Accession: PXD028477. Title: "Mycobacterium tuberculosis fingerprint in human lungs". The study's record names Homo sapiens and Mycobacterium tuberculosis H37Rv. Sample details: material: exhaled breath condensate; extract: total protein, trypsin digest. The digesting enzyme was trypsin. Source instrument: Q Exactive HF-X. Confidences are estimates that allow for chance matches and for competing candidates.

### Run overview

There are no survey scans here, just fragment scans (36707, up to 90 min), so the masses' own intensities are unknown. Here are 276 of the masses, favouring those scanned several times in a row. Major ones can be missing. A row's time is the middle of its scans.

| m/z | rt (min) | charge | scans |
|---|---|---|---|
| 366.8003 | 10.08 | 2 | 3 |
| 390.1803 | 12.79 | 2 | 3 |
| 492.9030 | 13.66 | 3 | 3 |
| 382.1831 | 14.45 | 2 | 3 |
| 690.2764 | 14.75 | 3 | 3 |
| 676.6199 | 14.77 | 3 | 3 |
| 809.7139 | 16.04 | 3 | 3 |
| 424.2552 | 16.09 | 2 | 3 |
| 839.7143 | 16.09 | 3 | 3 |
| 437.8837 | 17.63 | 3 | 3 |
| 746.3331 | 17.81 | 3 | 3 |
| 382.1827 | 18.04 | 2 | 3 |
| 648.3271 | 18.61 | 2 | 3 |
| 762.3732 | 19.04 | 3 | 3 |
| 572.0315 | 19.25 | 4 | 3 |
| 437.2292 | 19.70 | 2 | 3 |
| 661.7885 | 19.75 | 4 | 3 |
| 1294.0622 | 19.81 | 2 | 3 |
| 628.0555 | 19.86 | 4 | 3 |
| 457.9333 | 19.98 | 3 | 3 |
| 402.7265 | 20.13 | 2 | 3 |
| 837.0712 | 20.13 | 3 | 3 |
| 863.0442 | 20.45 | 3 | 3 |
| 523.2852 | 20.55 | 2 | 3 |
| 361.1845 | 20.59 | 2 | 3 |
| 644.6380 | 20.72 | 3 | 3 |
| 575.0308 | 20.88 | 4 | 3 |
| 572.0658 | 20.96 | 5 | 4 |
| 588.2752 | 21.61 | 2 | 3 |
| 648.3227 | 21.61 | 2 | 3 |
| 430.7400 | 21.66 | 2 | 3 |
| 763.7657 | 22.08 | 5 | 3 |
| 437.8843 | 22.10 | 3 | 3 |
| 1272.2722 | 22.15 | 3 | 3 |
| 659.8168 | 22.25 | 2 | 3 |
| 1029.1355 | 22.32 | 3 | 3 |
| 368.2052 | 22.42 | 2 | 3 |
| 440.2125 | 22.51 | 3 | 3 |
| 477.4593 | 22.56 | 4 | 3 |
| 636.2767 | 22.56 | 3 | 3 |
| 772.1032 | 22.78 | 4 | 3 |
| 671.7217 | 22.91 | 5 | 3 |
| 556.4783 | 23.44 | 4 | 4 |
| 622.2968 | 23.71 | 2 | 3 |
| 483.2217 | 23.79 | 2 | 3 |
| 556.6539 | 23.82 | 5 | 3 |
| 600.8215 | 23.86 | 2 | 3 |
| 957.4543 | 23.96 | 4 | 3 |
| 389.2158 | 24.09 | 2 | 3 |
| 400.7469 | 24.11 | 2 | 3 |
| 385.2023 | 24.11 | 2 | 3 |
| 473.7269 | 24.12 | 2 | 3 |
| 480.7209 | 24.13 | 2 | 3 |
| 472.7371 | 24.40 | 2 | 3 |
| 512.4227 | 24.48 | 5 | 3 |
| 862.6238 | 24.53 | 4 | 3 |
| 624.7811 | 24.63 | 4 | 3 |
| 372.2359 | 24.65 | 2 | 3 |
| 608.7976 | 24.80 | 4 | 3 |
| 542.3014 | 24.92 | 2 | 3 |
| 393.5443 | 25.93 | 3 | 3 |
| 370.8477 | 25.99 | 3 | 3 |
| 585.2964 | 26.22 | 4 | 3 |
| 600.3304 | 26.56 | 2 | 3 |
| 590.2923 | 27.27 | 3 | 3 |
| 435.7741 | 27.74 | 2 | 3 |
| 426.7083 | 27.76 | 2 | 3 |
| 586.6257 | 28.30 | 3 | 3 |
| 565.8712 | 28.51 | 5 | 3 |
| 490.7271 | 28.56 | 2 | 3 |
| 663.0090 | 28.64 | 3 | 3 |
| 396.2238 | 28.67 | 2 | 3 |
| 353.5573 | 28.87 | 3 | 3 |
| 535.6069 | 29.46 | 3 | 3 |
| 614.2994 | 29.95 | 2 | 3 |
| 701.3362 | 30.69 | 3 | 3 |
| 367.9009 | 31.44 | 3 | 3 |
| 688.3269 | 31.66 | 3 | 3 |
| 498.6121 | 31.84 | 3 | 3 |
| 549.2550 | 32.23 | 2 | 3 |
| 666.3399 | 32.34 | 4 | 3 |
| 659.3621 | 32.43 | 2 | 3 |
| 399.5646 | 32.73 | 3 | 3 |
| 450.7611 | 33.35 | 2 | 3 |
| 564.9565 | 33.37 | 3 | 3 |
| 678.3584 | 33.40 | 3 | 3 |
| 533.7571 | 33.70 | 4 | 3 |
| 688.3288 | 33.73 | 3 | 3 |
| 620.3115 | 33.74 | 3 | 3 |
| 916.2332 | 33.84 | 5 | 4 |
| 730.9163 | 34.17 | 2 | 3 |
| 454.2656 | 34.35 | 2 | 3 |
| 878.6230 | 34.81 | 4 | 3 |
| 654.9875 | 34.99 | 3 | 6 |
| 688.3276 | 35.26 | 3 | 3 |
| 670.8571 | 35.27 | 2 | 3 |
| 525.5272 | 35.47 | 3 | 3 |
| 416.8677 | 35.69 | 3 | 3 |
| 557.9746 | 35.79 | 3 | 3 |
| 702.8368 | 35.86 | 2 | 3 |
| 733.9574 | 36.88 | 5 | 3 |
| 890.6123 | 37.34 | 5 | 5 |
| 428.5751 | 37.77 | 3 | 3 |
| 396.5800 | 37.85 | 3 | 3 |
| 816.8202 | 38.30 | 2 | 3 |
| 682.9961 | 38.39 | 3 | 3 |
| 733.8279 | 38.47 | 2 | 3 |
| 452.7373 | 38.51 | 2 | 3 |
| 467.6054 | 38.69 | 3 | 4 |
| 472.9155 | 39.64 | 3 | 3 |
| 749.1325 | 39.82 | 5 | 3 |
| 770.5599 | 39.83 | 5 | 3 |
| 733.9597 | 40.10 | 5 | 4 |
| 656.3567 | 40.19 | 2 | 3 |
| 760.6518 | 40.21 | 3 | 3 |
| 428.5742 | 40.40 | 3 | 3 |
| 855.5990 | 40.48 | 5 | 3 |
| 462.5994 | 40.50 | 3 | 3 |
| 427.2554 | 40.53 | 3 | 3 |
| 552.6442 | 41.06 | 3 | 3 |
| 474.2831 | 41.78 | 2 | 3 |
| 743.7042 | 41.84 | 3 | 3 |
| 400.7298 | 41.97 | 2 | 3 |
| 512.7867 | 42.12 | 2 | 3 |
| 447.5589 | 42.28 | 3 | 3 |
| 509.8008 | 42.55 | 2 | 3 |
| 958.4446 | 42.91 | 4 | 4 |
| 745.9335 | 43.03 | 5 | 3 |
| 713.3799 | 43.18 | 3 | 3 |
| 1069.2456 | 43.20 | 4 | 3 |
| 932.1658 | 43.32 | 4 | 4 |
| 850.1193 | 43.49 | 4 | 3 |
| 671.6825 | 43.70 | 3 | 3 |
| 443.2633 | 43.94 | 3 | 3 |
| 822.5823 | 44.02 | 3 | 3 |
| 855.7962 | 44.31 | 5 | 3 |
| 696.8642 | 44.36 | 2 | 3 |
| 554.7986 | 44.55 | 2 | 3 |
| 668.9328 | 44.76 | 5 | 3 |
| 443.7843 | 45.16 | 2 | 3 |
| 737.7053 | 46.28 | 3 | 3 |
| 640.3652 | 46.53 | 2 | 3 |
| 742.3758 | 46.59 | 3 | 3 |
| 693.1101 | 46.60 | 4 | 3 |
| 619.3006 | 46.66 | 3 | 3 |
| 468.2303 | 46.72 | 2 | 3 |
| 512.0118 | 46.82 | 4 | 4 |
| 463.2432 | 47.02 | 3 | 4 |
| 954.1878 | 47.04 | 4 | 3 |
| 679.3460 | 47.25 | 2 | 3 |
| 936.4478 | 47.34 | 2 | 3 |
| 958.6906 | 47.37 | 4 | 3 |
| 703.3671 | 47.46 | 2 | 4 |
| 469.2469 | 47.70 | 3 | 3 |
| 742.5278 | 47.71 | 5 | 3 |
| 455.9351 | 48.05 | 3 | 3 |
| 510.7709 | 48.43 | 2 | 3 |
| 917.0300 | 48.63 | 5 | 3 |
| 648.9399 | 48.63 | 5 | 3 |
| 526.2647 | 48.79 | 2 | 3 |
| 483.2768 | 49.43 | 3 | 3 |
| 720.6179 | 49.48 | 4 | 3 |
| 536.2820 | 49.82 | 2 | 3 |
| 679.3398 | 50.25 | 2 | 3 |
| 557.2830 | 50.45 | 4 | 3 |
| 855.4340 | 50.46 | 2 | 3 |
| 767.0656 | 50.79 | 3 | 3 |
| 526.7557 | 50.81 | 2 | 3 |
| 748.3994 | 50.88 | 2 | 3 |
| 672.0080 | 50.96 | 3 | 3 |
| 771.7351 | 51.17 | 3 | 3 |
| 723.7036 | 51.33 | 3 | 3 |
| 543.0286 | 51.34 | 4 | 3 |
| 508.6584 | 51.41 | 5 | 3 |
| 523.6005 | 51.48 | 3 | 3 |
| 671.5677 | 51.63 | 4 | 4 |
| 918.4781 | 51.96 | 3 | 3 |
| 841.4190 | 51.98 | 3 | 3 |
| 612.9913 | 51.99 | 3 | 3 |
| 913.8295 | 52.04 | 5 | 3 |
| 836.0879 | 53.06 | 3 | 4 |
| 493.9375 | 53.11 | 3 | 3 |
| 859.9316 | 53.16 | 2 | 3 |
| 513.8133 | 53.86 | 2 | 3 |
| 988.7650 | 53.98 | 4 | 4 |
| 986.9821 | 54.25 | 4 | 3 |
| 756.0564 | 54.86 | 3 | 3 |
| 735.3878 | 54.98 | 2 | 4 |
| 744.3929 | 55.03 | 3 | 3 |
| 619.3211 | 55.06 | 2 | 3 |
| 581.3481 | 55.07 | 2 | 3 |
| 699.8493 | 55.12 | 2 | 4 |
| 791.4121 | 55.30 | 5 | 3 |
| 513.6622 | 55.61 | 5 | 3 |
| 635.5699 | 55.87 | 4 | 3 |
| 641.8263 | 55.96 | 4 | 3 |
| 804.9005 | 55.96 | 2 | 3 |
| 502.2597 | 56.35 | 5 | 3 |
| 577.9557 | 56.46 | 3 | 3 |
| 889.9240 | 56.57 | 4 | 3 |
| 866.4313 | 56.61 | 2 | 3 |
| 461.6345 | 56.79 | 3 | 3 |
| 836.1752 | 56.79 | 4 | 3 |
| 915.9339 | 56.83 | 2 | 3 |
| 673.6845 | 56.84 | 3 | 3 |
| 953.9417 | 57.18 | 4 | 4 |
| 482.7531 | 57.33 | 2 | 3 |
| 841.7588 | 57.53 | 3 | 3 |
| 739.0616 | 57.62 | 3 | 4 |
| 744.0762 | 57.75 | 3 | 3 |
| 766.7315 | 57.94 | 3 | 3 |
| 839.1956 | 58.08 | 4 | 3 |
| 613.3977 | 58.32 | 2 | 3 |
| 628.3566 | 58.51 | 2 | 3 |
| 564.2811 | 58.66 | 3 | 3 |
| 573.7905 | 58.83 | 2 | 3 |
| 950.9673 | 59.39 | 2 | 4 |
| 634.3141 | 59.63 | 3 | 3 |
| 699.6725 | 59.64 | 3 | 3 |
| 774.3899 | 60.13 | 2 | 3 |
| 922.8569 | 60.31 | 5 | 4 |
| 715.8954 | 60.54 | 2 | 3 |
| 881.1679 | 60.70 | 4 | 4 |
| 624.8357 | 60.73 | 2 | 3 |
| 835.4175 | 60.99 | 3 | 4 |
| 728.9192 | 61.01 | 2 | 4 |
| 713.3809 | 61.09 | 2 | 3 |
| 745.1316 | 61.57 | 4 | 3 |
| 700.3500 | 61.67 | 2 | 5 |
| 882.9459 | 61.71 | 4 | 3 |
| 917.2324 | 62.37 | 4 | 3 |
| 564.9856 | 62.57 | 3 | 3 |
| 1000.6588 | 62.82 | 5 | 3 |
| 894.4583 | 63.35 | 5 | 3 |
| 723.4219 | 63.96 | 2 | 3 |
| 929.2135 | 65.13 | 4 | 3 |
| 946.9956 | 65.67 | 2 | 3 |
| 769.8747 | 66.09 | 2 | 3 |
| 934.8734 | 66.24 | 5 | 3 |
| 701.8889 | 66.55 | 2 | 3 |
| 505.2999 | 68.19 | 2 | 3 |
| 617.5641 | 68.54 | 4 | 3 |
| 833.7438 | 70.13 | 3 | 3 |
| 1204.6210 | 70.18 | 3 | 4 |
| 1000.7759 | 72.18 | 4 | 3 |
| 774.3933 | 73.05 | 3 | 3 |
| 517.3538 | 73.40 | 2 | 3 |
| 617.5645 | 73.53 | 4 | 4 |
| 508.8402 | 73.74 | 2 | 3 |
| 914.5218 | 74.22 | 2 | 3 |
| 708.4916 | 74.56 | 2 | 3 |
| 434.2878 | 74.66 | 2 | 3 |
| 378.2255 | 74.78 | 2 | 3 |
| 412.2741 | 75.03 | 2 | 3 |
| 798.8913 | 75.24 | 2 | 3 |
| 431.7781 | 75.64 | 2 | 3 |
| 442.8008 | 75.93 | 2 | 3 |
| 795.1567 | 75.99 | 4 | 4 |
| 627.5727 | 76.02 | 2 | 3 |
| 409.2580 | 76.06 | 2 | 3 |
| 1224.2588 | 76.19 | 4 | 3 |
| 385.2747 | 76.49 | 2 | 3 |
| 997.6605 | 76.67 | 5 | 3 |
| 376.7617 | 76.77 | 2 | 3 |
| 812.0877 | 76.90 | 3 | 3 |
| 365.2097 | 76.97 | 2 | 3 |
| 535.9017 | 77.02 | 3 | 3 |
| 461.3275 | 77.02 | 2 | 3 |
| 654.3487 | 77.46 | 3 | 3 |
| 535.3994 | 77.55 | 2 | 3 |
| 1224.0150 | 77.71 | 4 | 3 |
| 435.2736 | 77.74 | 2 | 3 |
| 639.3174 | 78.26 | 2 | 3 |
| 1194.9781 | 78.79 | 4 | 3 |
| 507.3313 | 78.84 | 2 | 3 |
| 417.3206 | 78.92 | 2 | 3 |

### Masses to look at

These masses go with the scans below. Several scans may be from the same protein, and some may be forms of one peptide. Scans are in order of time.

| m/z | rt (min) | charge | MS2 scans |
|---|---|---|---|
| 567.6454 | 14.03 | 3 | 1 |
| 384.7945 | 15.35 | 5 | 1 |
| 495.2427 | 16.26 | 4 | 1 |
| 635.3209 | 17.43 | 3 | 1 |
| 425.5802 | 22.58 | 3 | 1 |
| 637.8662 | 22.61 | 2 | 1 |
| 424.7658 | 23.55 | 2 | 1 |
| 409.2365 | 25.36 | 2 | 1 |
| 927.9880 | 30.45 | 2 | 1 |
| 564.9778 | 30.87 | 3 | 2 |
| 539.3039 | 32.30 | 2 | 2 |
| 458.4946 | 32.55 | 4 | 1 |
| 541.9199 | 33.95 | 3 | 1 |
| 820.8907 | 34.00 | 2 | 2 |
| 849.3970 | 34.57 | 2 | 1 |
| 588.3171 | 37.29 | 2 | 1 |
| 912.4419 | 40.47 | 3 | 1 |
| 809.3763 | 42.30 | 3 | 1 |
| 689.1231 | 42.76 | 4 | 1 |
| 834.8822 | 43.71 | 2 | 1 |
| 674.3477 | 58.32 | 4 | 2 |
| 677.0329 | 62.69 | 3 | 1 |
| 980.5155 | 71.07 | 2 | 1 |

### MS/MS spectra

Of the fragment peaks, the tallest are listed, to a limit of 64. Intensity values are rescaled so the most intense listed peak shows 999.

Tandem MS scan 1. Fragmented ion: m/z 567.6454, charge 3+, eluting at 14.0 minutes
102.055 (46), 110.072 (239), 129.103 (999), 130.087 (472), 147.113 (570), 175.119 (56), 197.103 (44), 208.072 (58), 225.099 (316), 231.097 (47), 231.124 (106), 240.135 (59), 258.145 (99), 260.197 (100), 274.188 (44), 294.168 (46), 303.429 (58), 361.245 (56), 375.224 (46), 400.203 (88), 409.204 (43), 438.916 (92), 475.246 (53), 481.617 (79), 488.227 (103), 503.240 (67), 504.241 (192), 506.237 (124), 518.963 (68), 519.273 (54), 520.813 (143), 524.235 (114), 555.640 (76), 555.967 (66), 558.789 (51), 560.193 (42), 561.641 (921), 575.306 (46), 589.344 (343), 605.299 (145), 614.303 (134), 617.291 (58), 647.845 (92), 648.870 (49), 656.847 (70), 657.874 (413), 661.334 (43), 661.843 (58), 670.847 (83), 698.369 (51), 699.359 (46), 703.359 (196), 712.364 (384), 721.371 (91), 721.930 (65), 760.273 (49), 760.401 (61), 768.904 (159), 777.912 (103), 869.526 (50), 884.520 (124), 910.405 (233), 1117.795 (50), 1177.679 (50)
Peak identities: y1-18 at 129.10 | parent-18(3+) at 561.64 | y1 at 147.11 | y1-17 at 130.09 | y11(2+) at 657.87 | b12-18(2+) at 712.36 | y10(2+) at 589.34 | imm(H) at 110.07 | b13-18(2+) at 768.90 | b10-18(2+) at 605.30 | y9(2+) at 520.81 | b10(2+) at 614.30 | y8 at 884.52 | b4-18 at 506.24 | b13(2+) at 777.91 | y2 at 260.20 | internal EK at 258.15 | y11(3+) at 438.92 | b12(2+) at 721.37 | b6-18(2+) at 400.20 | b11(2+) at 670.85 | y12(3+) at 481.62 | internal EK-18 at 240.14 | b11-18(2+) at 661.84 | y3 at 361.25 | y10 at 1177.68 | y11-18(2+) at 648.87 | a2 at 231.10 | internal HR at 294.17 | a1 at 102.06 | b6(2+) at 409.20
Hits: {"EEKHHRPGQQITLK": 0.99}

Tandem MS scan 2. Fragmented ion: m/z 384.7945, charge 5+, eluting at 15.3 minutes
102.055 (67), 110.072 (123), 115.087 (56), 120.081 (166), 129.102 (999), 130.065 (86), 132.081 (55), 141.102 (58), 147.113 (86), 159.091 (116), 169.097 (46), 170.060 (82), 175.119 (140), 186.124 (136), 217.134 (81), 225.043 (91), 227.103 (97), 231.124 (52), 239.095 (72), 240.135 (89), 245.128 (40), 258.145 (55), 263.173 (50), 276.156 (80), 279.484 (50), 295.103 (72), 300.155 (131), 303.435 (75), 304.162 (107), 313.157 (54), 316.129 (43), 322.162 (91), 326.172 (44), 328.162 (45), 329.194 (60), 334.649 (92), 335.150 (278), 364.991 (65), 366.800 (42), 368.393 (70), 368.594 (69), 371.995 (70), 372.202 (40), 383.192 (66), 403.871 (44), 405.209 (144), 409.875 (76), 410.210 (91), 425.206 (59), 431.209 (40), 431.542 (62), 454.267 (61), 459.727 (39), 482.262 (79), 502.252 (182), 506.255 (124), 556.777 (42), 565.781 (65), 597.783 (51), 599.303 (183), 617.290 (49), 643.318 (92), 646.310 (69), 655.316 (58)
Peak identities: imm(F) at 120.08 | y3 at 405.21 | y1 at 175.12 | b2 at 186.12 | y4 at 506.26 | imm(H) at 110.07 | imm(W) at 159.09 | y2 at 304.16 | y5 at 643.32 | y5(2+) at 322.16 | parent-64(5+) at 372.00 | y10(2+) at 646.31 | imm(E) at 102.06 | y9-64(2+) at 565.78 | y10(3+)+i at 431.54 | y5-18(2+) at 313.16 | y9(2+) at 597.78 | b2-17 at 169.10 | y10(3+) at 431.21 | b3 at 372.20 | y7(2+) at 459.73
Hits: {"GKWEKPFEM(ox)KHTTER": 0.99}

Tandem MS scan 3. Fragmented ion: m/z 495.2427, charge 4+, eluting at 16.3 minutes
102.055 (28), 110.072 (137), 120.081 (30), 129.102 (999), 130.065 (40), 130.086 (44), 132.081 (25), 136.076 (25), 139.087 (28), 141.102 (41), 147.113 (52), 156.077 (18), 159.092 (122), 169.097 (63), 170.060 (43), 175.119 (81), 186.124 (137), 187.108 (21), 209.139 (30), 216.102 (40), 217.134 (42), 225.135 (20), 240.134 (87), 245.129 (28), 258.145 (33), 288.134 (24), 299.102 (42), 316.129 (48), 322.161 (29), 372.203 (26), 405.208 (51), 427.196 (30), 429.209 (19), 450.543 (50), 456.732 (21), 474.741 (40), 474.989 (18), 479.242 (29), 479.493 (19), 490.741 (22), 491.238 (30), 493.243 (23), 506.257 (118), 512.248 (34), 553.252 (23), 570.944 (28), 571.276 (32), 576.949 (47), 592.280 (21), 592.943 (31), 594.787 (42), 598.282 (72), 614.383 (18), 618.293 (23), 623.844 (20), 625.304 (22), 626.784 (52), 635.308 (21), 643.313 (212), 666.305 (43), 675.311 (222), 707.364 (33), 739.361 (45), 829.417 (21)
Compared with scan 2, this peptide measures about 58.01 Da heavier. Recurring here: that scan's b2, b3, y1, y3, y4, y5 and y5(2+). Moved by the same mass, divided by the ion's charge: scan 2's y9(2+) to 626.78, y10(2+) to 675.31, y10(3+) to 450.54.
Peak identities: y10(2+) at 675.31 | y5 at 643.31 | imm(H) at 110.07 | b2 at 186.12 | imm(W) at 159.09 | y4 at 506.26 | internal EK-18 at 240.13 | y1 at 175.12 | y13(3+) at 598.28 | b2-17 at 169.10 | y9(2+) at 626.78 | y3 at 405.21 | y10(3+) at 450.54 | internal WE at 316.13 | y11(2+) at 739.36 | y10-18(2+) at 666.31 | internal PF-28 at 217.13 | y9-64(2+) at 594.79 | y11-64(2+) at 707.36 | internal EK at 258.15 | imm(F) at 120.08 | y5(2+) at 322.16 | parent-64(4+) at 479.24 | internal PF at 245.13 | imm(E) at 102.06 | b3 at 372.20 | internal WE-28 at 288.13 | y8(2+) at 553.25 | y11(3+) at 493.24 | parent-18(4+) at 490.74 | y5-18 at 625.30 | y6 at 829.42 | parent-64(4+)+i at 479.49
Hits: {"GKWEKPFEM(ox)K(cm)HTTER": 0.75}

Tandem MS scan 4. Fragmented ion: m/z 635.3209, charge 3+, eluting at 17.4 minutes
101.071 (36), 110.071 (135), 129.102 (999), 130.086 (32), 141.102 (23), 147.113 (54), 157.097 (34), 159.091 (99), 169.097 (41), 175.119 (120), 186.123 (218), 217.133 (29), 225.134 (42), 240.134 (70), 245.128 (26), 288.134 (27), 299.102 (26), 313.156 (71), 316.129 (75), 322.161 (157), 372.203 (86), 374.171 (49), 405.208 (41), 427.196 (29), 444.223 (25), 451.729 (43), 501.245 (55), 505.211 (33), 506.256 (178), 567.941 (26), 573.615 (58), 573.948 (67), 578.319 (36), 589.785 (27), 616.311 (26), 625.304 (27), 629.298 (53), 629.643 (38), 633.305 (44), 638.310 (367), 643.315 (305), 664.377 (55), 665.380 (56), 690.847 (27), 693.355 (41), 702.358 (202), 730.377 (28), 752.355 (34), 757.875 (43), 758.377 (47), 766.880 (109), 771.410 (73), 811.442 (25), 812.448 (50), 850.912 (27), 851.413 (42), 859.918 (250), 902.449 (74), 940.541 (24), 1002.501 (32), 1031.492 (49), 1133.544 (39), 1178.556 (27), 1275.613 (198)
Relative to scan 2, the neutral mass is about 16.00 Da lighter. Recurring here: scan 2's b2, b3, y1, y3, y4, y5 and y5(2+). Moved by the same mass, divided by the ion's charge: scan 2's y7(2+) to 451.73, y9(2+) to 589.79, y10(2+) to 638.31.
Peak identities: y10(2+) at 638.31 | y5 at 643.32 | y13(2+) at 859.92 | b2 at 186.12 | y11(2+) at 702.36 | y10 at 1275.61 | y4 at 506.26 | y5(2+) at 322.16 | imm(H) at 110.07 | y1 at 175.12 | y12(2+) at 766.88 | imm(W) at 159.09 | b3 at 372.20 | internal WE at 316.13 | y7 at 902.45 | y6 at 771.41 | y5-18(2+) at 313.16 | y13(3+)+i at 573.95 | y13(3+) at 573.62 | b4 at 501.25 | internal PFE at 374.17 | y8 at 1031.49 | y12-18(2+)+i at 758.38 | internal PFEMK at 633.31 | y7(2+) at 451.73 | y12-18(2+) at 757.88 | y13-17(2+) at 851.41 | y11-18(2+) at 693.36 | y3 at 405.21 | b2-17 at 169.10 | b9 at 1133.54 | parent-17(3+) at 629.64 | internal PFEM at 505.21 | b8 at 1002.50 | internal PF-28 at 217.13 | y5-18 at 625.30 | y9 at 1178.56 | y13-18(2+) at 850.91 | y9(2+) at 589.79 | b11-18(2+) at 690.85 | internal WE-28 at 288.13 | y14(3+) at 616.31 | internal PF at 245.13 | internal KWE at 444.22
Hits: {"GKWEKPFEMKHTTER": 0.99}

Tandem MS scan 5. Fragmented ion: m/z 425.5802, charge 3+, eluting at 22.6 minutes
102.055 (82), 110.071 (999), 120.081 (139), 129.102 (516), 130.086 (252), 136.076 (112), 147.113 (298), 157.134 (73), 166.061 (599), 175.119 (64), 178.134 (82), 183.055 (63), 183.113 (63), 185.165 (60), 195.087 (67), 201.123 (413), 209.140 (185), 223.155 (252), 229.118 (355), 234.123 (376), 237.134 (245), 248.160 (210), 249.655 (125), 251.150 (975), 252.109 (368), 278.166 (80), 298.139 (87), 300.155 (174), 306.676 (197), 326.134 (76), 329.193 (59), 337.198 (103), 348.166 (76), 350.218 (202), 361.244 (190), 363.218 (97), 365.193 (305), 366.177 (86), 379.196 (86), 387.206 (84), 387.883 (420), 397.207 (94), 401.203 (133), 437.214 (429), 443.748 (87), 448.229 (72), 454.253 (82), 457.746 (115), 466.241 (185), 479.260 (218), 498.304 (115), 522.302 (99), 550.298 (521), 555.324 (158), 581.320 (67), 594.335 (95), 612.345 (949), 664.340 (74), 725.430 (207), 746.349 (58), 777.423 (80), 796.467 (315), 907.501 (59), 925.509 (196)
Peak identities: imm(H) at 110.07 | b2 at 251.15 | y6 at 612.35 | b5 at 550.30 | y1-18 at 129.10 | internal HVEA at 437.21 | y11(3+) at 387.88 | internal VE-28 at 201.12 | internal GGH at 252.11 | internal VE at 229.12 | y8 at 796.47 | internal LGGH at 365.19 | y1 at 147.11 | a2 at 223.16 | y1-17 at 130.09 | internal HV at 237.13 | b4 at 479.26 | y2 at 248.16 | y7 at 725.43 | b3 at 350.22 | y6(2+) at 306.68 | y9 at 925.51 | y3 at 361.24 | internal HV-28 at 209.14 | internal VEA at 300.16 | y5 at 555.32 | y4(2+) at 249.66 | y4 at 498.30 | b9(2+) at 457.75 | a5 at 522.30 | y7(2+) at 363.22 | y6-18 at 594.34 | internal HVE at 366.18 | y9-18(2+) at 454.25 | imm(E) at 102.06 | b8 at 777.42 | y5(2+) at 278.17 | internal HVE-18 at 348.17 | y11(2+) at 581.32 | internal GH at 195.09 | y9-18 at 907.50
Hits: {"IHVEALGGHLTK": 0.99}
Source protein: Adenosylhomocysteinase (ahcY, P9WGV3, Mycobacterium tuberculosis)

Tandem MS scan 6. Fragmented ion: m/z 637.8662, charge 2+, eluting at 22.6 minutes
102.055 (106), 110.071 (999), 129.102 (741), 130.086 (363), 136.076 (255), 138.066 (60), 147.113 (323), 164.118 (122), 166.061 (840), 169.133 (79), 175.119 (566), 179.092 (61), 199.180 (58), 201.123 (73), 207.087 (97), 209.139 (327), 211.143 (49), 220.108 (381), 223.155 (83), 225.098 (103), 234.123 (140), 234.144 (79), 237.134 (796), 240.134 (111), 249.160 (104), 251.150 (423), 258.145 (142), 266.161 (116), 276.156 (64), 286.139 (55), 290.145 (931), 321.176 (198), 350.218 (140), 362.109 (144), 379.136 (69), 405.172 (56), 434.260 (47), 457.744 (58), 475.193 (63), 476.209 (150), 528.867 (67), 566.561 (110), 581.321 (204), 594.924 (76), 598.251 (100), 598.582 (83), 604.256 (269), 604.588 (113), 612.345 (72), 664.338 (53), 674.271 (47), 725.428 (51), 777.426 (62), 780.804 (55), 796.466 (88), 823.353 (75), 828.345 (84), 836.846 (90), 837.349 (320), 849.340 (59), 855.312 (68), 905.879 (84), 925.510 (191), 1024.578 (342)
The same neutral mass as scan 5, in a different charge state and at about the same time. Shared peaks include that scan's b8, b9(2+), y1, y6, y7, y8, y9 and y11(2+).
Peak identities: imm(H) at 110.07 | y1-18 at 129.10 | b2 at 251.15 | y1-17 at 130.09 | y10 at 1024.58 | y1 at 147.11 | y11(2+) at 581.32 | y9 at 925.51 | b3 at 350.22 | imm(E) at 102.06 | y8 at 796.47 | a2 at 223.16 | y6 at 612.35 | b8 at 777.43 | b9(2+) at 457.74 | y7 at 725.43
Hits: {"IHVEALGGHLTK": 0.99}
Source protein: Adenosylhomocysteinase (ahcY, P9WGV3, Mycobacterium tuberculosis)

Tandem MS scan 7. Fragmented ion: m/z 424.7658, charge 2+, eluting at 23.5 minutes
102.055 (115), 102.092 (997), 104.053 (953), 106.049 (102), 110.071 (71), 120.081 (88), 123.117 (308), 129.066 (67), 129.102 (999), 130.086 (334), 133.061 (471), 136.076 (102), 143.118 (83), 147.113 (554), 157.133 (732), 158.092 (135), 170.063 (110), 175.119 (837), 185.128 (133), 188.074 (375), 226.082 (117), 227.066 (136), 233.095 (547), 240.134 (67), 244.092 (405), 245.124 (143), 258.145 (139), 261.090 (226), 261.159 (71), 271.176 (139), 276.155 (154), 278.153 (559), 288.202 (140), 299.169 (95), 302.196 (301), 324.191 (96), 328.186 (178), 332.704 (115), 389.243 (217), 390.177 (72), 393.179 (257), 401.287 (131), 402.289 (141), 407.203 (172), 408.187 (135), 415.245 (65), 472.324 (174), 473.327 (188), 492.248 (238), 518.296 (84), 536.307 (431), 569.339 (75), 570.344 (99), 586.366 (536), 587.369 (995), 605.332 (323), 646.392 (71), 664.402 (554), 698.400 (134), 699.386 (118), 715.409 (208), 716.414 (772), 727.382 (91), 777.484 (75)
Peak identities: y1-18 at 129.10 | a2 at 157.13 | y1 at 147.11 | y5 at 664.40 | y4 at 536.31 | y1-17 at 130.09 | y3 at 389.24 | y2 at 276.16 | y2-18 at 258.15 | b2 at 185.13 | y5(2+) at 332.70 | imm(E) at 102.06 | y5-17(2+) at 324.19 | imm(F) at 120.08 | y4-18 at 518.30 | y5-18 at 646.39
Hits: {"LAKFLEK": 0.98}

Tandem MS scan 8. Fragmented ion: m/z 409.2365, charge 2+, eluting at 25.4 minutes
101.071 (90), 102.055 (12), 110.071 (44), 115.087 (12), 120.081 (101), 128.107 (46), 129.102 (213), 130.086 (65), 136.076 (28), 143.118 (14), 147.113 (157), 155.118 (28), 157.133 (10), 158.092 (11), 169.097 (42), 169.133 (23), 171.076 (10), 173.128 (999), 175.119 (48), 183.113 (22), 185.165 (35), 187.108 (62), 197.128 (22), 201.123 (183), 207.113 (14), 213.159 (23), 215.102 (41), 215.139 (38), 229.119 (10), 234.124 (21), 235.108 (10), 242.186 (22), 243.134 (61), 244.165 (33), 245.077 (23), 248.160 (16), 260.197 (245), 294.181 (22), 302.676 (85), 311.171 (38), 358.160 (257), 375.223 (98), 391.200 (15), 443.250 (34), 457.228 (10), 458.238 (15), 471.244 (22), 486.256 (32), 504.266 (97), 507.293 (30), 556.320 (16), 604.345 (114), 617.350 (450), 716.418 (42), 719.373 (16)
Peak identities: a2 at 173.13 | y5 at 617.35 | internal IED at 358.16 | y2 at 260.20 | y1-18 at 129.10 | b2 at 201.12 | y1 at 147.11 | y3 at 375.22 | y4 at 504.27 | y1-17 at 130.09 | internal IE at 243.13 | y6 at 716.42 | internal IE-28 at 215.14 | internal VI-28 at 185.17 | b4 at 443.25 | y4-18 at 486.26 | internal ED at 245.08 | internal VI at 213.16 | b2-18 at 183.11 | y2-18 at 242.19 | internal IEDL at 471.24 | imm(E) at 102.06 | internal DL at 229.12 | internal VIED at 457.23
Hits: {"TVIEDLK": 0.99}

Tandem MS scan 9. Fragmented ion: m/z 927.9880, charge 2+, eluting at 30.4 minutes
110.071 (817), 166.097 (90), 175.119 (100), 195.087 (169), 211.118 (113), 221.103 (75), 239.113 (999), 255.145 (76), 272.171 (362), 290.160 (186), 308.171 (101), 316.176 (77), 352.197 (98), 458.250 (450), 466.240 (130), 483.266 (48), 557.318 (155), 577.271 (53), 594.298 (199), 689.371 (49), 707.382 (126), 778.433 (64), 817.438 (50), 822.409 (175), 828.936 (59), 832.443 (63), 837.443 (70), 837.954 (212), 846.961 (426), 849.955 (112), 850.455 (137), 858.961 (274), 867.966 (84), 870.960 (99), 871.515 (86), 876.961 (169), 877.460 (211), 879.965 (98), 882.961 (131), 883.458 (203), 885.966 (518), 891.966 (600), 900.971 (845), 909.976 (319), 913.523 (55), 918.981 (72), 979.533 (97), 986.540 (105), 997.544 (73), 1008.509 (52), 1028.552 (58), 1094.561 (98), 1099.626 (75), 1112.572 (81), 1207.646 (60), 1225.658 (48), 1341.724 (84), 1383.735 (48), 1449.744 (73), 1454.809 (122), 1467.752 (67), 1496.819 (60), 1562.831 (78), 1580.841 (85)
Peak identities: b2 at 239.11 | imm(H) at 110.07 | y3 at 458.25 | y2 at 272.17 | b5 at 594.30 | b7 at 822.41 | y4 at 557.32 | y13-18(2+) at 850.46 | b4 at 466.24 | b6 at 707.38 | a2 at 211.12 | y1 at 175.12 | b3 at 352.20 | y2-17 at 255.15 | b2-18 at 221.10 | parent-18(2+) at 918.98 | b5-17 at 577.27 | b9 at 1008.51 | b6-18 at 689.37
Hits: {"HTLNQIDSVK(hex)VWPR": 0.90}

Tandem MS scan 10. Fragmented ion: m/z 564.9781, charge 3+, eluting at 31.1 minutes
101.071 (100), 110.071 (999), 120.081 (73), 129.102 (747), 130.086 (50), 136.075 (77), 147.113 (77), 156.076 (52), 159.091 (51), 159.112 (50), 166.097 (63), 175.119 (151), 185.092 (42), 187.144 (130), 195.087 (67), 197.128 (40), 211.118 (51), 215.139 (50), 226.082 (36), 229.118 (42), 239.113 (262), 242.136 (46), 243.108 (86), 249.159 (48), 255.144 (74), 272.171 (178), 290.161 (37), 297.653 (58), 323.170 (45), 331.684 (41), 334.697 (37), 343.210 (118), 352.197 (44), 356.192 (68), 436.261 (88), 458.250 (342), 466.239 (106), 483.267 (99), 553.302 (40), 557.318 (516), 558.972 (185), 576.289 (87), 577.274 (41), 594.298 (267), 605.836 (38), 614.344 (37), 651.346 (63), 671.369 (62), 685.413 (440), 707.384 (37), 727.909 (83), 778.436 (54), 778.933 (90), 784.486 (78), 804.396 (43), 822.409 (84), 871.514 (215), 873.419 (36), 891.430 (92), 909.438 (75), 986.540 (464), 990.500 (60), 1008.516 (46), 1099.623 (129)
Relative to scan 9, the neutral mass is about 162.05 Da lighter. Recurring here: scan 9's b5, b6, b7, b9, y1, y2, y3 and y4.
Peak identities: imm(H) at 110.07 | y4 at 557.32 | y8 at 986.54 | y5 at 685.41 | y3 at 458.25 | b5 at 594.30 | b2 at 239.11 | y7 at 871.51 | parent-18(3+) at 558.97 | y2 at 272.17 | y1 at 175.12 | internal TL-28 at 187.14 | y9 at 1099.62 | y5(2+) at 343.21 | b4 at 466.24 | imm(Q) at 101.07 | b8-18 at 891.43 | y13(2+)+i at 778.93 | y7(2+) at 436.26 | b5-18 at 576.29 | internal NQ at 243.11 | b7 at 822.41 | y12(2+) at 727.91 | y6 at 784.49 | b8 at 909.44 | y2-17 at 255.14 | internal LNQ at 356.19 | y11(2+) at 671.37 | b9-18 at 990.50 | b5(2+) at 297.65 | y13(2+) at 778.44 | imm(W) at 159.09 | a2 at 211.12 | internal TL at 215.14 | b9 at 1008.52 | b3 at 352.20 | b7-18 at 804.40 | internal ID at 229.12 | b5-17 at 577.27 | internal TL-18 at 197.13 | y10-17(2+) at 605.84 | y10(2+) at 614.34 | b6 at 707.38 | y5-17(2+) at 334.70
Hits: {"HTLNQIDSVKVWPR": 0.99}

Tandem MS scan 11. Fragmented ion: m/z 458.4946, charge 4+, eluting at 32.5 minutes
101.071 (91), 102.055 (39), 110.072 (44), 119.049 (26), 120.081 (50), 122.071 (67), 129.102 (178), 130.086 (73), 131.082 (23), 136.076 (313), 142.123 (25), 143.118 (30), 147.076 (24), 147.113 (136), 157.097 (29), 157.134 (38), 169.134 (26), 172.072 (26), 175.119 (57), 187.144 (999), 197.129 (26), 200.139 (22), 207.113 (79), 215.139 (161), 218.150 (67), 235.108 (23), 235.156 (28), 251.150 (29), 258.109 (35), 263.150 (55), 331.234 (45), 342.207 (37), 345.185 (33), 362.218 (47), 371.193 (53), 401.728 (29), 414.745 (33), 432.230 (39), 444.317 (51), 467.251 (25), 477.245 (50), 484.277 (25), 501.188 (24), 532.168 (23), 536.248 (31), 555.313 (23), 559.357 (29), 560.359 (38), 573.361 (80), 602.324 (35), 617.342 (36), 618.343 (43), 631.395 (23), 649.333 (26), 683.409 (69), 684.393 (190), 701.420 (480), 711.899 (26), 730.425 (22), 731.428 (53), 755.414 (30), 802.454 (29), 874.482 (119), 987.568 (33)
Peak identities: imm(Y) at 136.08 | y8 at 874.48 | a2 at 207.11 | imm(H) at 110.07 | y1-18 at 102.06 | y9 at 987.57 | y5 at 536.25 | y14(2+) at 755.41 | y6 at 649.33 | y13(2+) at 711.90 | b2 at 235.11
Hits: {"YASSANLHLPKLSISET": 0.80}

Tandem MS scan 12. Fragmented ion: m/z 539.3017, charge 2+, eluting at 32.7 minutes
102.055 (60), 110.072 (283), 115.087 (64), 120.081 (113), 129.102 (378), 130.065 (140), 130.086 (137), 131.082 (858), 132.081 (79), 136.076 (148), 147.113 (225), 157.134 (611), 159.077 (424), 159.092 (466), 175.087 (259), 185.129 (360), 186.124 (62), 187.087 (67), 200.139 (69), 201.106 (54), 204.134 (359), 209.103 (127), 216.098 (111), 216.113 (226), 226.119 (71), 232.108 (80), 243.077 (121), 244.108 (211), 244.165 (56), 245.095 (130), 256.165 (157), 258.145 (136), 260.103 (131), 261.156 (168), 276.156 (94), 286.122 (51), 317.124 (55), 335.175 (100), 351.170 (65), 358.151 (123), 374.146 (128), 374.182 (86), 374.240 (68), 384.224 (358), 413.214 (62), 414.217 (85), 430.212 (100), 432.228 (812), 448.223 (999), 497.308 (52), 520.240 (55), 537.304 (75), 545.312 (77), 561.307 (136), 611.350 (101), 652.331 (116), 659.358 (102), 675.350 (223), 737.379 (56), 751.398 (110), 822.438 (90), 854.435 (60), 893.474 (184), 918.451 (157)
Peak identities: a2 at 157.13 | y1-18 at 129.10 | b2 at 185.13 | y1 at 147.11 | y8 at 893.47 | y2 at 261.16 | b3 at 256.17 | imm(Y) at 136.08 | y1-17 at 130.09 | y5 at 652.33 | y6 at 751.40 | y7 at 822.44 | y4 at 537.30 | y3 at 374.24
Hits: {"ALAAVDYINK": 0.99}

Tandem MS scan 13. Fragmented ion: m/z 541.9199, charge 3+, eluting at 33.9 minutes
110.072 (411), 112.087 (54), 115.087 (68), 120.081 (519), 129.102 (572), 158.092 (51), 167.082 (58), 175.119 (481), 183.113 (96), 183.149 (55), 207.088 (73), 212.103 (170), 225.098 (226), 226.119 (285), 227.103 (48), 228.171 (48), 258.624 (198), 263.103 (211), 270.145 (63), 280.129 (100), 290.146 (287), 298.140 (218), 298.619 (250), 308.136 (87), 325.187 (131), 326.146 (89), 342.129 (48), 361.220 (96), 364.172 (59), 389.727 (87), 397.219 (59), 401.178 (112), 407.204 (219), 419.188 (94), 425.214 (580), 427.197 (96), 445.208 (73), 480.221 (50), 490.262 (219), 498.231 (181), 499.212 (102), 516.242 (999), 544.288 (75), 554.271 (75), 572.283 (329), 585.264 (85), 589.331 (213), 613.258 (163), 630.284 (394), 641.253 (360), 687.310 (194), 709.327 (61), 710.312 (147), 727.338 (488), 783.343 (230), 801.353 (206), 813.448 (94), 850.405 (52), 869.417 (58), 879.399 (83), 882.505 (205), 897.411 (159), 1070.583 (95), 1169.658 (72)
Peak identities: -
Hits: no peptide assigned

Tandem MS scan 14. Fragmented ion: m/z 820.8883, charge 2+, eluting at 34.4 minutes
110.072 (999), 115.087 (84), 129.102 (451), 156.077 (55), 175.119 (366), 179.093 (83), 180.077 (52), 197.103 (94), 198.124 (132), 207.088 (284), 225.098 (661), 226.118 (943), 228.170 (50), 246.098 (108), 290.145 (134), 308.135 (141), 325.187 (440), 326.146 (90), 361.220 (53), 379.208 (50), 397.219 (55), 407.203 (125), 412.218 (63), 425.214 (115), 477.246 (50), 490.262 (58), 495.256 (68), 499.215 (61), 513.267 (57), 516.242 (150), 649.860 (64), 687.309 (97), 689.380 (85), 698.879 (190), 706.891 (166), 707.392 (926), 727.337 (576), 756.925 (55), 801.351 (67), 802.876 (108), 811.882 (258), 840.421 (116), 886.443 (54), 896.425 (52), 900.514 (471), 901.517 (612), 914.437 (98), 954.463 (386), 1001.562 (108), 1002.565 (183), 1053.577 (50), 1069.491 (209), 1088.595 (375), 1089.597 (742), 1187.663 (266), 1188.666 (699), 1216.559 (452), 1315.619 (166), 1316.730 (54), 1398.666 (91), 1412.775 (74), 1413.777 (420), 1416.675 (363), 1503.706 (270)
Peak identities: imm(H) at 110.07 | b2 at 225.10 | y6 at 727.34 | y10 at 1216.56 | internal NLP at 325.19 | y8 at 954.46 | y1 at 175.12 | y12 at 1416.68 | b2-18 at 207.09 | y13 at 1503.71 | parent-18(2+) at 811.88 | y9 at 1069.49 | y11 at 1315.62 | y4 at 516.24 | b3-18 at 308.14 | y2 at 290.15 | b4-18 at 407.20 | y7 at 840.42 | b4 at 425.21 | b8 at 914.44 | b6 at 687.31 | a2 at 197.10 | y12-18 at 1398.67 | b3 at 326.15 | b7 at 801.35 | y4-17 at 499.22 | a4 at 397.22 | a8 at 886.44 | b8-18 at 896.43
Hits: {"HSTVFDNLPNPEDR": 0.99}
Another precursor seems to contribute: KVPQVSTPTLVEVSR/2 at m/z 820.47, with b2 at 228.17 | y3 at 361.22 | y4 at 490.26 | y8 at 900.51 | y9 at 1001.56 | y10 at 1088.60 | y11 at 1187.66 | y13 at 1412.78

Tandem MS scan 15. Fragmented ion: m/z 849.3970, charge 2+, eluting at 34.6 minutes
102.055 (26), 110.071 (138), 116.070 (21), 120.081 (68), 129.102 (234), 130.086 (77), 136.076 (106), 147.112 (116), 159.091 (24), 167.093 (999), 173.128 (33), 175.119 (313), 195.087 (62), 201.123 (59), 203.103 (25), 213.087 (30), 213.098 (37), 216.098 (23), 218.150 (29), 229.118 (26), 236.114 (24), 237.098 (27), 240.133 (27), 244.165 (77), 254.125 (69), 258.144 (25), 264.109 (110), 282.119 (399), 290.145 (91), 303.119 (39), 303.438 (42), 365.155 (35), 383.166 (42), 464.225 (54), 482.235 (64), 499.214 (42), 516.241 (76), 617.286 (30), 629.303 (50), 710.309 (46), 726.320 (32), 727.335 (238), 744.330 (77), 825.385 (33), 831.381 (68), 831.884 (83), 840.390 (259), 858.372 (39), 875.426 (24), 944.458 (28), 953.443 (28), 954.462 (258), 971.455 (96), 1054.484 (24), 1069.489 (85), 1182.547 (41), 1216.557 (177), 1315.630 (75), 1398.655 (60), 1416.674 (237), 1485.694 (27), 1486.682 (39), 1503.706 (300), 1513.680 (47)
Compared with scan 14, the neutral mass is about 57.02 Da heavier. The peaks in common include scan 14's y4, y6, y8, y9, y10, y11, y12 and y13. Moved by the same mass: scan 14's b2 to 282.12, b3 to 383.17, b4 to 482.24, b6 to 744.33, b7 to 858.37.
Peak identities: a1 at 167.09 | b2 at 282.12 | y1 at 175.12 | y13 at 1503.71 | parent-18(2+) at 840.39 | y8 at 954.46 | y6 at 727.34 | y12 at 1416.67 | y10 at 1216.56 | imm(H) at 110.07 | b2-18 at 264.11 | b8 at 971.46 | y2 at 290.15 | y9 at 1069.49 | b6 at 744.33 | y4 at 516.24 | y11 at 1315.63 | a2 at 254.13 | imm(F) at 120.08 | b4 at 482.24 | y12-18 at 1398.66 | internal TV at 201.12 | b4-18 at 464.23 | b5 at 629.30 | y6-17 at 710.31 | y4-17 at 499.21 | b3 at 383.17 | b10 at 1182.55 | b7 at 858.37 | y13-17 at 1486.68 | b3-18 at 365.16 | internal TV-28 at 173.13 | b6-18 at 726.32 | b8-18 at 953.44 | y13-18 at 1485.69 | imm(E) at 102.06
Hits: {"H(cam)STVFDNLPNPEDR": 0.85}

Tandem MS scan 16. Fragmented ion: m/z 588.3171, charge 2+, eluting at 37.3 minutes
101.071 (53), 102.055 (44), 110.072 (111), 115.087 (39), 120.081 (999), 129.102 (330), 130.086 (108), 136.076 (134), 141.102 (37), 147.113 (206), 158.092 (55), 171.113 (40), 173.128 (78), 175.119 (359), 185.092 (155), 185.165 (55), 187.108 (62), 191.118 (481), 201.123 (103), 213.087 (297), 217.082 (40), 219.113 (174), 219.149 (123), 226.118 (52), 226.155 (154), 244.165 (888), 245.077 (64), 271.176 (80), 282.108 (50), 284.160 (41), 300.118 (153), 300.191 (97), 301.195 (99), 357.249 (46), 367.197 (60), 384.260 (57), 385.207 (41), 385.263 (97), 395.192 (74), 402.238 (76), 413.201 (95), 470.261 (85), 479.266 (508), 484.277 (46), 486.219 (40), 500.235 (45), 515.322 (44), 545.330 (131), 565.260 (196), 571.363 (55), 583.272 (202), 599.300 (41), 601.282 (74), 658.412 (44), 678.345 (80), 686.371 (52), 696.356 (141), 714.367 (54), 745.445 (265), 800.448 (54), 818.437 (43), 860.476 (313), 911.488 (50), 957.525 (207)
Peak identities: imm(F) at 120.08 | y2 at 244.17 | y9(2+) at 479.27 | a2 at 191.12 | y1-18 at 129.10 | y8 at 860.48 | internal PD at 213.09 | y7 at 745.45 | y9 at 957.53 | y1 at 147.11 | b2 at 219.11 | internal PD-28 at 185.09 | y2-18 at 226.16 | internal PDS at 300.12 | y5 at 545.33 | y1-17 at 130.09 | internal SL at 201.12 | internal PDSL at 413.20 | y9-18(2+) at 470.26 | internal SL-28 at 173.13 | internal PDSLST at 601.28 | internal PDS-18 at 282.11 | y3 at 357.25 | internal PDSLS at 500.24 | y6 at 658.41
Hits: {"FAPDSLSTIPK": 0.99}

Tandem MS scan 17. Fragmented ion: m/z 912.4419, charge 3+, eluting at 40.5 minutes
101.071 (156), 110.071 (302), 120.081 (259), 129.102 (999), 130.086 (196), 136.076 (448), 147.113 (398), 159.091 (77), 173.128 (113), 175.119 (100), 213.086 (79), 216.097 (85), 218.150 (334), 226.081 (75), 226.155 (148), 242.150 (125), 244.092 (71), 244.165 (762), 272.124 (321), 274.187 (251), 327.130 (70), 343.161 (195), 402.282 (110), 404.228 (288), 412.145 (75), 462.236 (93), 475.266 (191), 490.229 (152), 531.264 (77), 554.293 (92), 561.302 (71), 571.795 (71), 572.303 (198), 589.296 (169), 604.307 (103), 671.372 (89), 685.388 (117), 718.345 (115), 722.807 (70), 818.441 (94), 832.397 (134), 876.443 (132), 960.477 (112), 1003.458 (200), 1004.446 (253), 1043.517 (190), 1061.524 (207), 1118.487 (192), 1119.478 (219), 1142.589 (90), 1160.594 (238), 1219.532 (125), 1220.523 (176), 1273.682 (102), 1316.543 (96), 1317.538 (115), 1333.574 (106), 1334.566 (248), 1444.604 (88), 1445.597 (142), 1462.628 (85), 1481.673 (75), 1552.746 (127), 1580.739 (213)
Peak identities: y1-18 at 129.10 | y1 at 147.11 | y2 at 218.15 | b3 at 272.12 | y3 at 404.23 | imm(F) at 120.08 | y12 at 1334.57 | b11 at 1160.59 | b10 at 1061.52 | y9 at 1003.46 | y1-17 at 130.09 | b4 at 343.16 | y10 at 1118.49 | y4 at 475.27 | b10-18 at 1043.52 | b6 at 589.30 | imm(Q) at 101.07 | b5 at 490.23 | y13-17 at 1445.60 | y7 at 832.40 | y11 at 1219.53 | internal IQ at 242.15 | y12-17 at 1317.54 | y6 at 718.35 | b9 at 960.48 | y5 at 604.31 | b12 at 1273.68 | y12-18 at 1316.54 | a5 at 462.24 | b11-18 at 1142.59 | y13-18 at 1444.60 | internal DQ-28 at 216.10 | y13 at 1462.63 | imm(W) at 159.09 | b10(2+) at 531.26 | internal DQ at 244.09 | b11-18(2+) at 571.80 | a6 at 561.30 | y13-18(2+) at 722.81
Hits: {"GDVAFVKDQTVIQN(deam)TDGNNNEAWAK": 0.45, "GDVAFVKDQTVIQNTDGNNNEAWAK via the M+1 peak": 0.30, "GDVAFVKDQTVIQNTDGN(deam)NNEAWAK": 0.10}

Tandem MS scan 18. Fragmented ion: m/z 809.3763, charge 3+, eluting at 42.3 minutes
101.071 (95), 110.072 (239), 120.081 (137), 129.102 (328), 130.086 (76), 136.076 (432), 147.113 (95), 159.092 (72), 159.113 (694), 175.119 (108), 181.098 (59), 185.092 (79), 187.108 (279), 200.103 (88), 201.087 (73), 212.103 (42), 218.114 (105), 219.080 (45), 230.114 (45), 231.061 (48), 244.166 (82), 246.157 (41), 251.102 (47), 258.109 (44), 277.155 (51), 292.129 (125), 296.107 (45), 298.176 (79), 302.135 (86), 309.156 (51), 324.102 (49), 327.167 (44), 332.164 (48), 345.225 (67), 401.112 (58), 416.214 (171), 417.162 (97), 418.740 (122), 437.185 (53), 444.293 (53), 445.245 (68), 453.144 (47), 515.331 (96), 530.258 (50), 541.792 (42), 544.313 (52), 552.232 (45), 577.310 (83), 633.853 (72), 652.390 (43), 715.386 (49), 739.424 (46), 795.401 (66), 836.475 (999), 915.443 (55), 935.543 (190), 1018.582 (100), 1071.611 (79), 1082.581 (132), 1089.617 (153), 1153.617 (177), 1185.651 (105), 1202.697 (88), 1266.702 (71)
Peak identities: y8 at 836.48 | a2 at 159.11 | imm(Y) at 136.08 | b2 at 187.11 | imm(H) at 110.07 | y9 at 935.54 | y11 at 1153.62 | y11-64 at 1089.62 | y10 at 1082.58 | internal YQ at 292.13 | y8(2+) at 418.74 | y1 at 175.12 | y10-64 at 1018.58 | b4 at 417.16 | y5 at 515.33 | imm(Q) at 101.07 | y12-64 at 1202.70 | b3 at 302.14 | y11(2+) at 577.31 | internal PS at 185.09 | y12(2+) at 633.85 | y12 at 1266.70 | y3 at 345.23 | y14(2+) at 795.40 | y16-17(2+) at 915.44 | internal C(cam)YL at 437.19 | y4 at 444.29 | internal YL at 277.16 | internal C(cam)Y at 324.10 | y13(2+) at 715.39 | internal LAM(ox) at 332.16 | internal DD at 231.06 | internal EC(cam)Y at 453.14 | y7 at 739.42 | internal AM(ox) at 219.08 | internal QE-28 at 230.11 | internal C(cam)Y-28 at 296.11 | internal QE at 258.11 | y6 at 652.39 | y10(2+) at 541.79 | y2 at 246.16
Hits: {"SVDDYQEC(cam)YLAM(ox)VPSHAVVAR": 0.99}

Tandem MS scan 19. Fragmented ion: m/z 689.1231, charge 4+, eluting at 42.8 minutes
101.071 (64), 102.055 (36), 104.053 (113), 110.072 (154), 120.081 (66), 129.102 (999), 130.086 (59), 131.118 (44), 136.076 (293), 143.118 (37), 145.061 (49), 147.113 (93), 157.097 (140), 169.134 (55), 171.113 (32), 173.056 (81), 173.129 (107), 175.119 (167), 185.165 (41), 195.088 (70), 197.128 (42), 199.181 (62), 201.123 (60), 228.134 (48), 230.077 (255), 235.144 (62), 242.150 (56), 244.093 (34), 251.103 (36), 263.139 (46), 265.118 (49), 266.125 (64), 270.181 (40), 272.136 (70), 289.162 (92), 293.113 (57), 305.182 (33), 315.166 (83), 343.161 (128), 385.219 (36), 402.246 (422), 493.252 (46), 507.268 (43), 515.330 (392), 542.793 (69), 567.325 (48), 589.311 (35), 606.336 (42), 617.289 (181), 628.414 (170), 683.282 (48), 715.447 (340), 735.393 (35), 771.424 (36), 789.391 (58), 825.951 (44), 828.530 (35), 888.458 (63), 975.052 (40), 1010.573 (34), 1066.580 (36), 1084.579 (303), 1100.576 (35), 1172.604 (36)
Peak identities: y1-18 at 129.10 | y10 at 1084.58 | imm(Y) at 136.08 | b3 at 230.08 | imm(H) at 110.07 | b4 at 343.16 | y1 at 147.11 | a4 at 315.17 | b2 at 173.06 | y10(2+) at 542.79 | imm(F) at 120.08 | y8 at 888.46 | y1-17 at 130.09 | y7 at 789.39 | internal AGL at 242.15 | a2 at 145.06 | internal GGL at 228.13 | internal PNNLK at 567.33 | y15(2+) at 825.95 | internal GLV at 270.18 | y18(2+) at 975.05 | imm(E) at 102.06 | y5 at 589.31 | y19(2+) at 1010.57 | y3 at 305.18
Hits: {"DGGLVYEAGLKPNNLKPVVAEFHGTK": 0.99}

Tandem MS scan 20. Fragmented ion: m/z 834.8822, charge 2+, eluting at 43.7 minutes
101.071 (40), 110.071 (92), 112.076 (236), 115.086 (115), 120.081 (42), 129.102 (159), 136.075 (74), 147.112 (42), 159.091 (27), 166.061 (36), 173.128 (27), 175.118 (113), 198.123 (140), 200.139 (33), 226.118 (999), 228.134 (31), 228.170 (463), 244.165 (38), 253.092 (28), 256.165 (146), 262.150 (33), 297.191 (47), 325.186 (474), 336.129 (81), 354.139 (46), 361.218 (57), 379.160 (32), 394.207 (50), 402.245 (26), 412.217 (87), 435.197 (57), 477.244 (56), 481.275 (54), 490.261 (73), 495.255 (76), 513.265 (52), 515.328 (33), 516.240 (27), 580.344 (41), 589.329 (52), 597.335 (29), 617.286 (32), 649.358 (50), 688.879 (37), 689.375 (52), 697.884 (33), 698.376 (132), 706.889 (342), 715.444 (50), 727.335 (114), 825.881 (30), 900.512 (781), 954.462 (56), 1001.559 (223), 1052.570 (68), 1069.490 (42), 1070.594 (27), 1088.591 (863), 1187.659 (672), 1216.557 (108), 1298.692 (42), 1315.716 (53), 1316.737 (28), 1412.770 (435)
Peak identities: y6 at 727.34 | y1 at 175.12 | y10 at 1216.56 | imm(H) at 110.07 | b3-18 at 336.13 | b4-18 at 435.20 | y8 at 954.46 | b3 at 354.14 | y9 at 1069.49 | imm(F) at 120.08 | parent-18(2+) at 825.88 | b2 at 253.09 | y4 at 516.24
Hits: {"HS(fo)TVFDNLPNPEDR": 0.25, "(fo)-HSTVFDNLPNPEDR": 0.15}
Too few site-determining ions to place the modification firmly.

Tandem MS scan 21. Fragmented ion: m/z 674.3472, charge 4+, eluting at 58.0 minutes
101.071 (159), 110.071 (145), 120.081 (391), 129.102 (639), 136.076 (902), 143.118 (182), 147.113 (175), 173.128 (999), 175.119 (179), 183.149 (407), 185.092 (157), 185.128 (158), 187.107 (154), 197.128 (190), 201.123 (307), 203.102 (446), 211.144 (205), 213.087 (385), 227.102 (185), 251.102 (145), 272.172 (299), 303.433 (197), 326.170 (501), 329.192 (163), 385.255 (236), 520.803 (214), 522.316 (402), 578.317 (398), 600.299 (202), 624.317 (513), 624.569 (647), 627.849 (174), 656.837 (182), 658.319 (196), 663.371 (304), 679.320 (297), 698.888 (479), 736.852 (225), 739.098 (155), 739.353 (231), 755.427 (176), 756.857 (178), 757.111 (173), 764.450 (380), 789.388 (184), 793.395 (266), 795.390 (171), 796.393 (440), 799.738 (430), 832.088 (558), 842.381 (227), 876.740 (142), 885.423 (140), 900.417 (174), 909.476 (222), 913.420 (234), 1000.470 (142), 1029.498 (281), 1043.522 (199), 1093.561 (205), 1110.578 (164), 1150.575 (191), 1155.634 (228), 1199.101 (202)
Peak identities: a2 at 173.13 | imm(Y) at 136.08 | y20(4+)+i at 624.57 | y1-18 at 129.10 | y20(3+) at 832.09 | y20(4+) at 624.32 | y6 at 796.39 | y19(3+) at 799.74 | imm(F) at 120.08 | b2 at 201.12 | y7 at 909.48 | y19(2+) at 1199.10 | y16(2+) at 1043.52 | y18(2+) at 1150.58 | y1 at 147.11
Hits: {"SLPPDVEFNRPFLC(cam)ILYDRNTK": 0.90}

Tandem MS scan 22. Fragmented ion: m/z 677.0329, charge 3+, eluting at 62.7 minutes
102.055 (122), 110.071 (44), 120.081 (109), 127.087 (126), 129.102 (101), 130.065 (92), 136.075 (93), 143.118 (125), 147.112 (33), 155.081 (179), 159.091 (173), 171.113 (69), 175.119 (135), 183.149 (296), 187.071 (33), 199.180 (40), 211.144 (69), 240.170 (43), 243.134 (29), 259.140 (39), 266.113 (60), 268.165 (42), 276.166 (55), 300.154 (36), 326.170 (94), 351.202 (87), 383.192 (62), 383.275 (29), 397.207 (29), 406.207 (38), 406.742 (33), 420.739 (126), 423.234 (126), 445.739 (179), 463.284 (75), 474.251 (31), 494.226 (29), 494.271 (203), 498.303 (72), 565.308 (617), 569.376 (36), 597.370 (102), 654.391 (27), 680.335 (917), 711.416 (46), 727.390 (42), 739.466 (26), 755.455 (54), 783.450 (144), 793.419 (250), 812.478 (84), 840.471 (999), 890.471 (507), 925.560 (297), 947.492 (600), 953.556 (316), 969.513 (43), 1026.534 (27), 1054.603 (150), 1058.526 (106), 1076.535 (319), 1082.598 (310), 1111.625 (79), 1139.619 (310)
Peak identities: b7 at 840.47 | y6 at 680.34 | y5 at 565.31 | y9 at 947.49 | y8 at 890.47 | y10 at 1076.54 | b8 at 953.56 | b9 at 1082.60 | b10 at 1139.62 | a8 at 925.56 | internal PI-28 at 183.15 | y7 at 793.42 | y4 at 494.27 | internal GP at 155.08 | y8(2+) at 445.74 | imm(W) at 159.09 | a9 at 1054.60 | b6 at 783.45 | y1 at 175.12 | y3 at 423.23 | internal GP-28 at 127.09 | b7(2+) at 420.74 | internal GI-28 at 143.12 | imm(E) at 102.06 | imm(F) at 120.08 | y10-18 at 1058.53 | b5 at 597.37 | internal PID at 326.17 | a7 at 812.48 | a10 at 1111.63 | b4 at 498.30 | internal GI at 171.11 | internal PI at 211.14 | internal GPID at 383.19 | y2 at 276.17 | a6 at 755.46 | internal GPI at 268.17 | a2 at 199.18 | y2-17 at 259.14 | y3-17 at 406.21 | a5 at 569.38 | internal GIE at 300.15 | internal EG at 187.07 | y9(2+) at 474.25 | internal IEGP at 397.21 | b3 at 383.28 | internal IE at 243.13
Hits: {"LIRDVWGIEGPIDAAFTR": 0.99}

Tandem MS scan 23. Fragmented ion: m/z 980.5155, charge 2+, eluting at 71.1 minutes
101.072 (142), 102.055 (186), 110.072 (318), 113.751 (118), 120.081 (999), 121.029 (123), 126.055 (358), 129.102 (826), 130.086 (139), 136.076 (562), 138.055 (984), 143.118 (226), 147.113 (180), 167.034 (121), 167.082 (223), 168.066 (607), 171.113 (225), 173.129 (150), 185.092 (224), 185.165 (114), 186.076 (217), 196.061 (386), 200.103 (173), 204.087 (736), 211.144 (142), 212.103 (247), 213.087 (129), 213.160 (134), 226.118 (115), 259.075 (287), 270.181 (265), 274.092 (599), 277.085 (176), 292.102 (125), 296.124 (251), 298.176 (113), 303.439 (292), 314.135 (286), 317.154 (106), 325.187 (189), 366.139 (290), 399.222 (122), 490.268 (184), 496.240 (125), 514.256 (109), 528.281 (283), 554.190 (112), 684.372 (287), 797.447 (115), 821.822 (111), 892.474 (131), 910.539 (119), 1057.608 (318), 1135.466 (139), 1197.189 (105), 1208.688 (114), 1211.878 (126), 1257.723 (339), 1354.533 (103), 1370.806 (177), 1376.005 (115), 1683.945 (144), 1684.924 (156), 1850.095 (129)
Peak identities: imm(F) at 120.08 | y1-18 at 129.10 | imm(Y) at 136.08 | y11 at 1257.72 | y9 at 1057.61 | y6 at 684.37 | b2-18 at 259.08 | internal PSE at 314.14 | y4 at 528.28 | internal LGV at 270.18 | internal PSE-18 at 296.12 | a1 at 102.06 | y1 at 147.11 | y12 at 1370.81 | b2 at 277.09 | y15 at 1683.95 | y1-17 at 130.09 | b2-64 at 213.09 | y8 at 910.54
Hits: {"EM(ox)PSEISIFLLGVAYFK": 0.99}

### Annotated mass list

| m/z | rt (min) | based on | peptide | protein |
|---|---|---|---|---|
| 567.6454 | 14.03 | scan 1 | EEKHHRPGQQITLK | - |
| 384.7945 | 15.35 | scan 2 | GKWEKPFEM(ox)KHTTER | - |
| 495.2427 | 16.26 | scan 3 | GKWEKPFEM(ox)K(cm)HTTER (uncertain) | - |
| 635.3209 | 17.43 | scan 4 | GKWEKPFEMKHTTER | - |
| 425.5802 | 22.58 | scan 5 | IHVEALGGHLTK | ahcY |
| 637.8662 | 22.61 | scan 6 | IHVEALGGHLTK | ahcY |
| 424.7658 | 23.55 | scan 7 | LAKFLEK | - |
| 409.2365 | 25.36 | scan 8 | TVIEDLK | - |
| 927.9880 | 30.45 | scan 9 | HTLNQIDSVK(hex)VWPR | - |
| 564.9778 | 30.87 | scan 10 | HTLNQIDSVKVWPR | - |
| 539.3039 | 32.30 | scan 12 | ALAAVDYINK | - |
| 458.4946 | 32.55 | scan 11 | YASSANLHLPKLSISET (uncertain) | - |
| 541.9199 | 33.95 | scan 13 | unknown | - |
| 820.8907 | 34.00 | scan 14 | HSTVFDNLPNPEDR | - |
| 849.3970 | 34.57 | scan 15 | H(cam)STVFDNLPNPEDR | - |
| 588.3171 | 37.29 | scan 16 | FAPDSLSTIPK | - |
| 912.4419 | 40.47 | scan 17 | GDVAFVKDQTVIQN(deam)TDGNNNEAWAK (modification uncertain) | - |
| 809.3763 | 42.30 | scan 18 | SVDDYQEC(cam)YLAM(ox)VPSHAVVAR | - |
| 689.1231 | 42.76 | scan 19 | DGGLVYEAGLKPNNLKPVVAEFHGTK | - |
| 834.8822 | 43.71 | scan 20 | HS(fo)TVFDNLPNPEDR (only a guess) | - |
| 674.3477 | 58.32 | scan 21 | SLPPDVEFNRPFLC(cam)ILYDRNTK | - |
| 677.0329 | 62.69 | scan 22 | LIRDVWGIEGPIDAAFTR | - |
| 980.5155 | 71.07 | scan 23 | EM(ox)PSEISIFLLGVAYFK | - |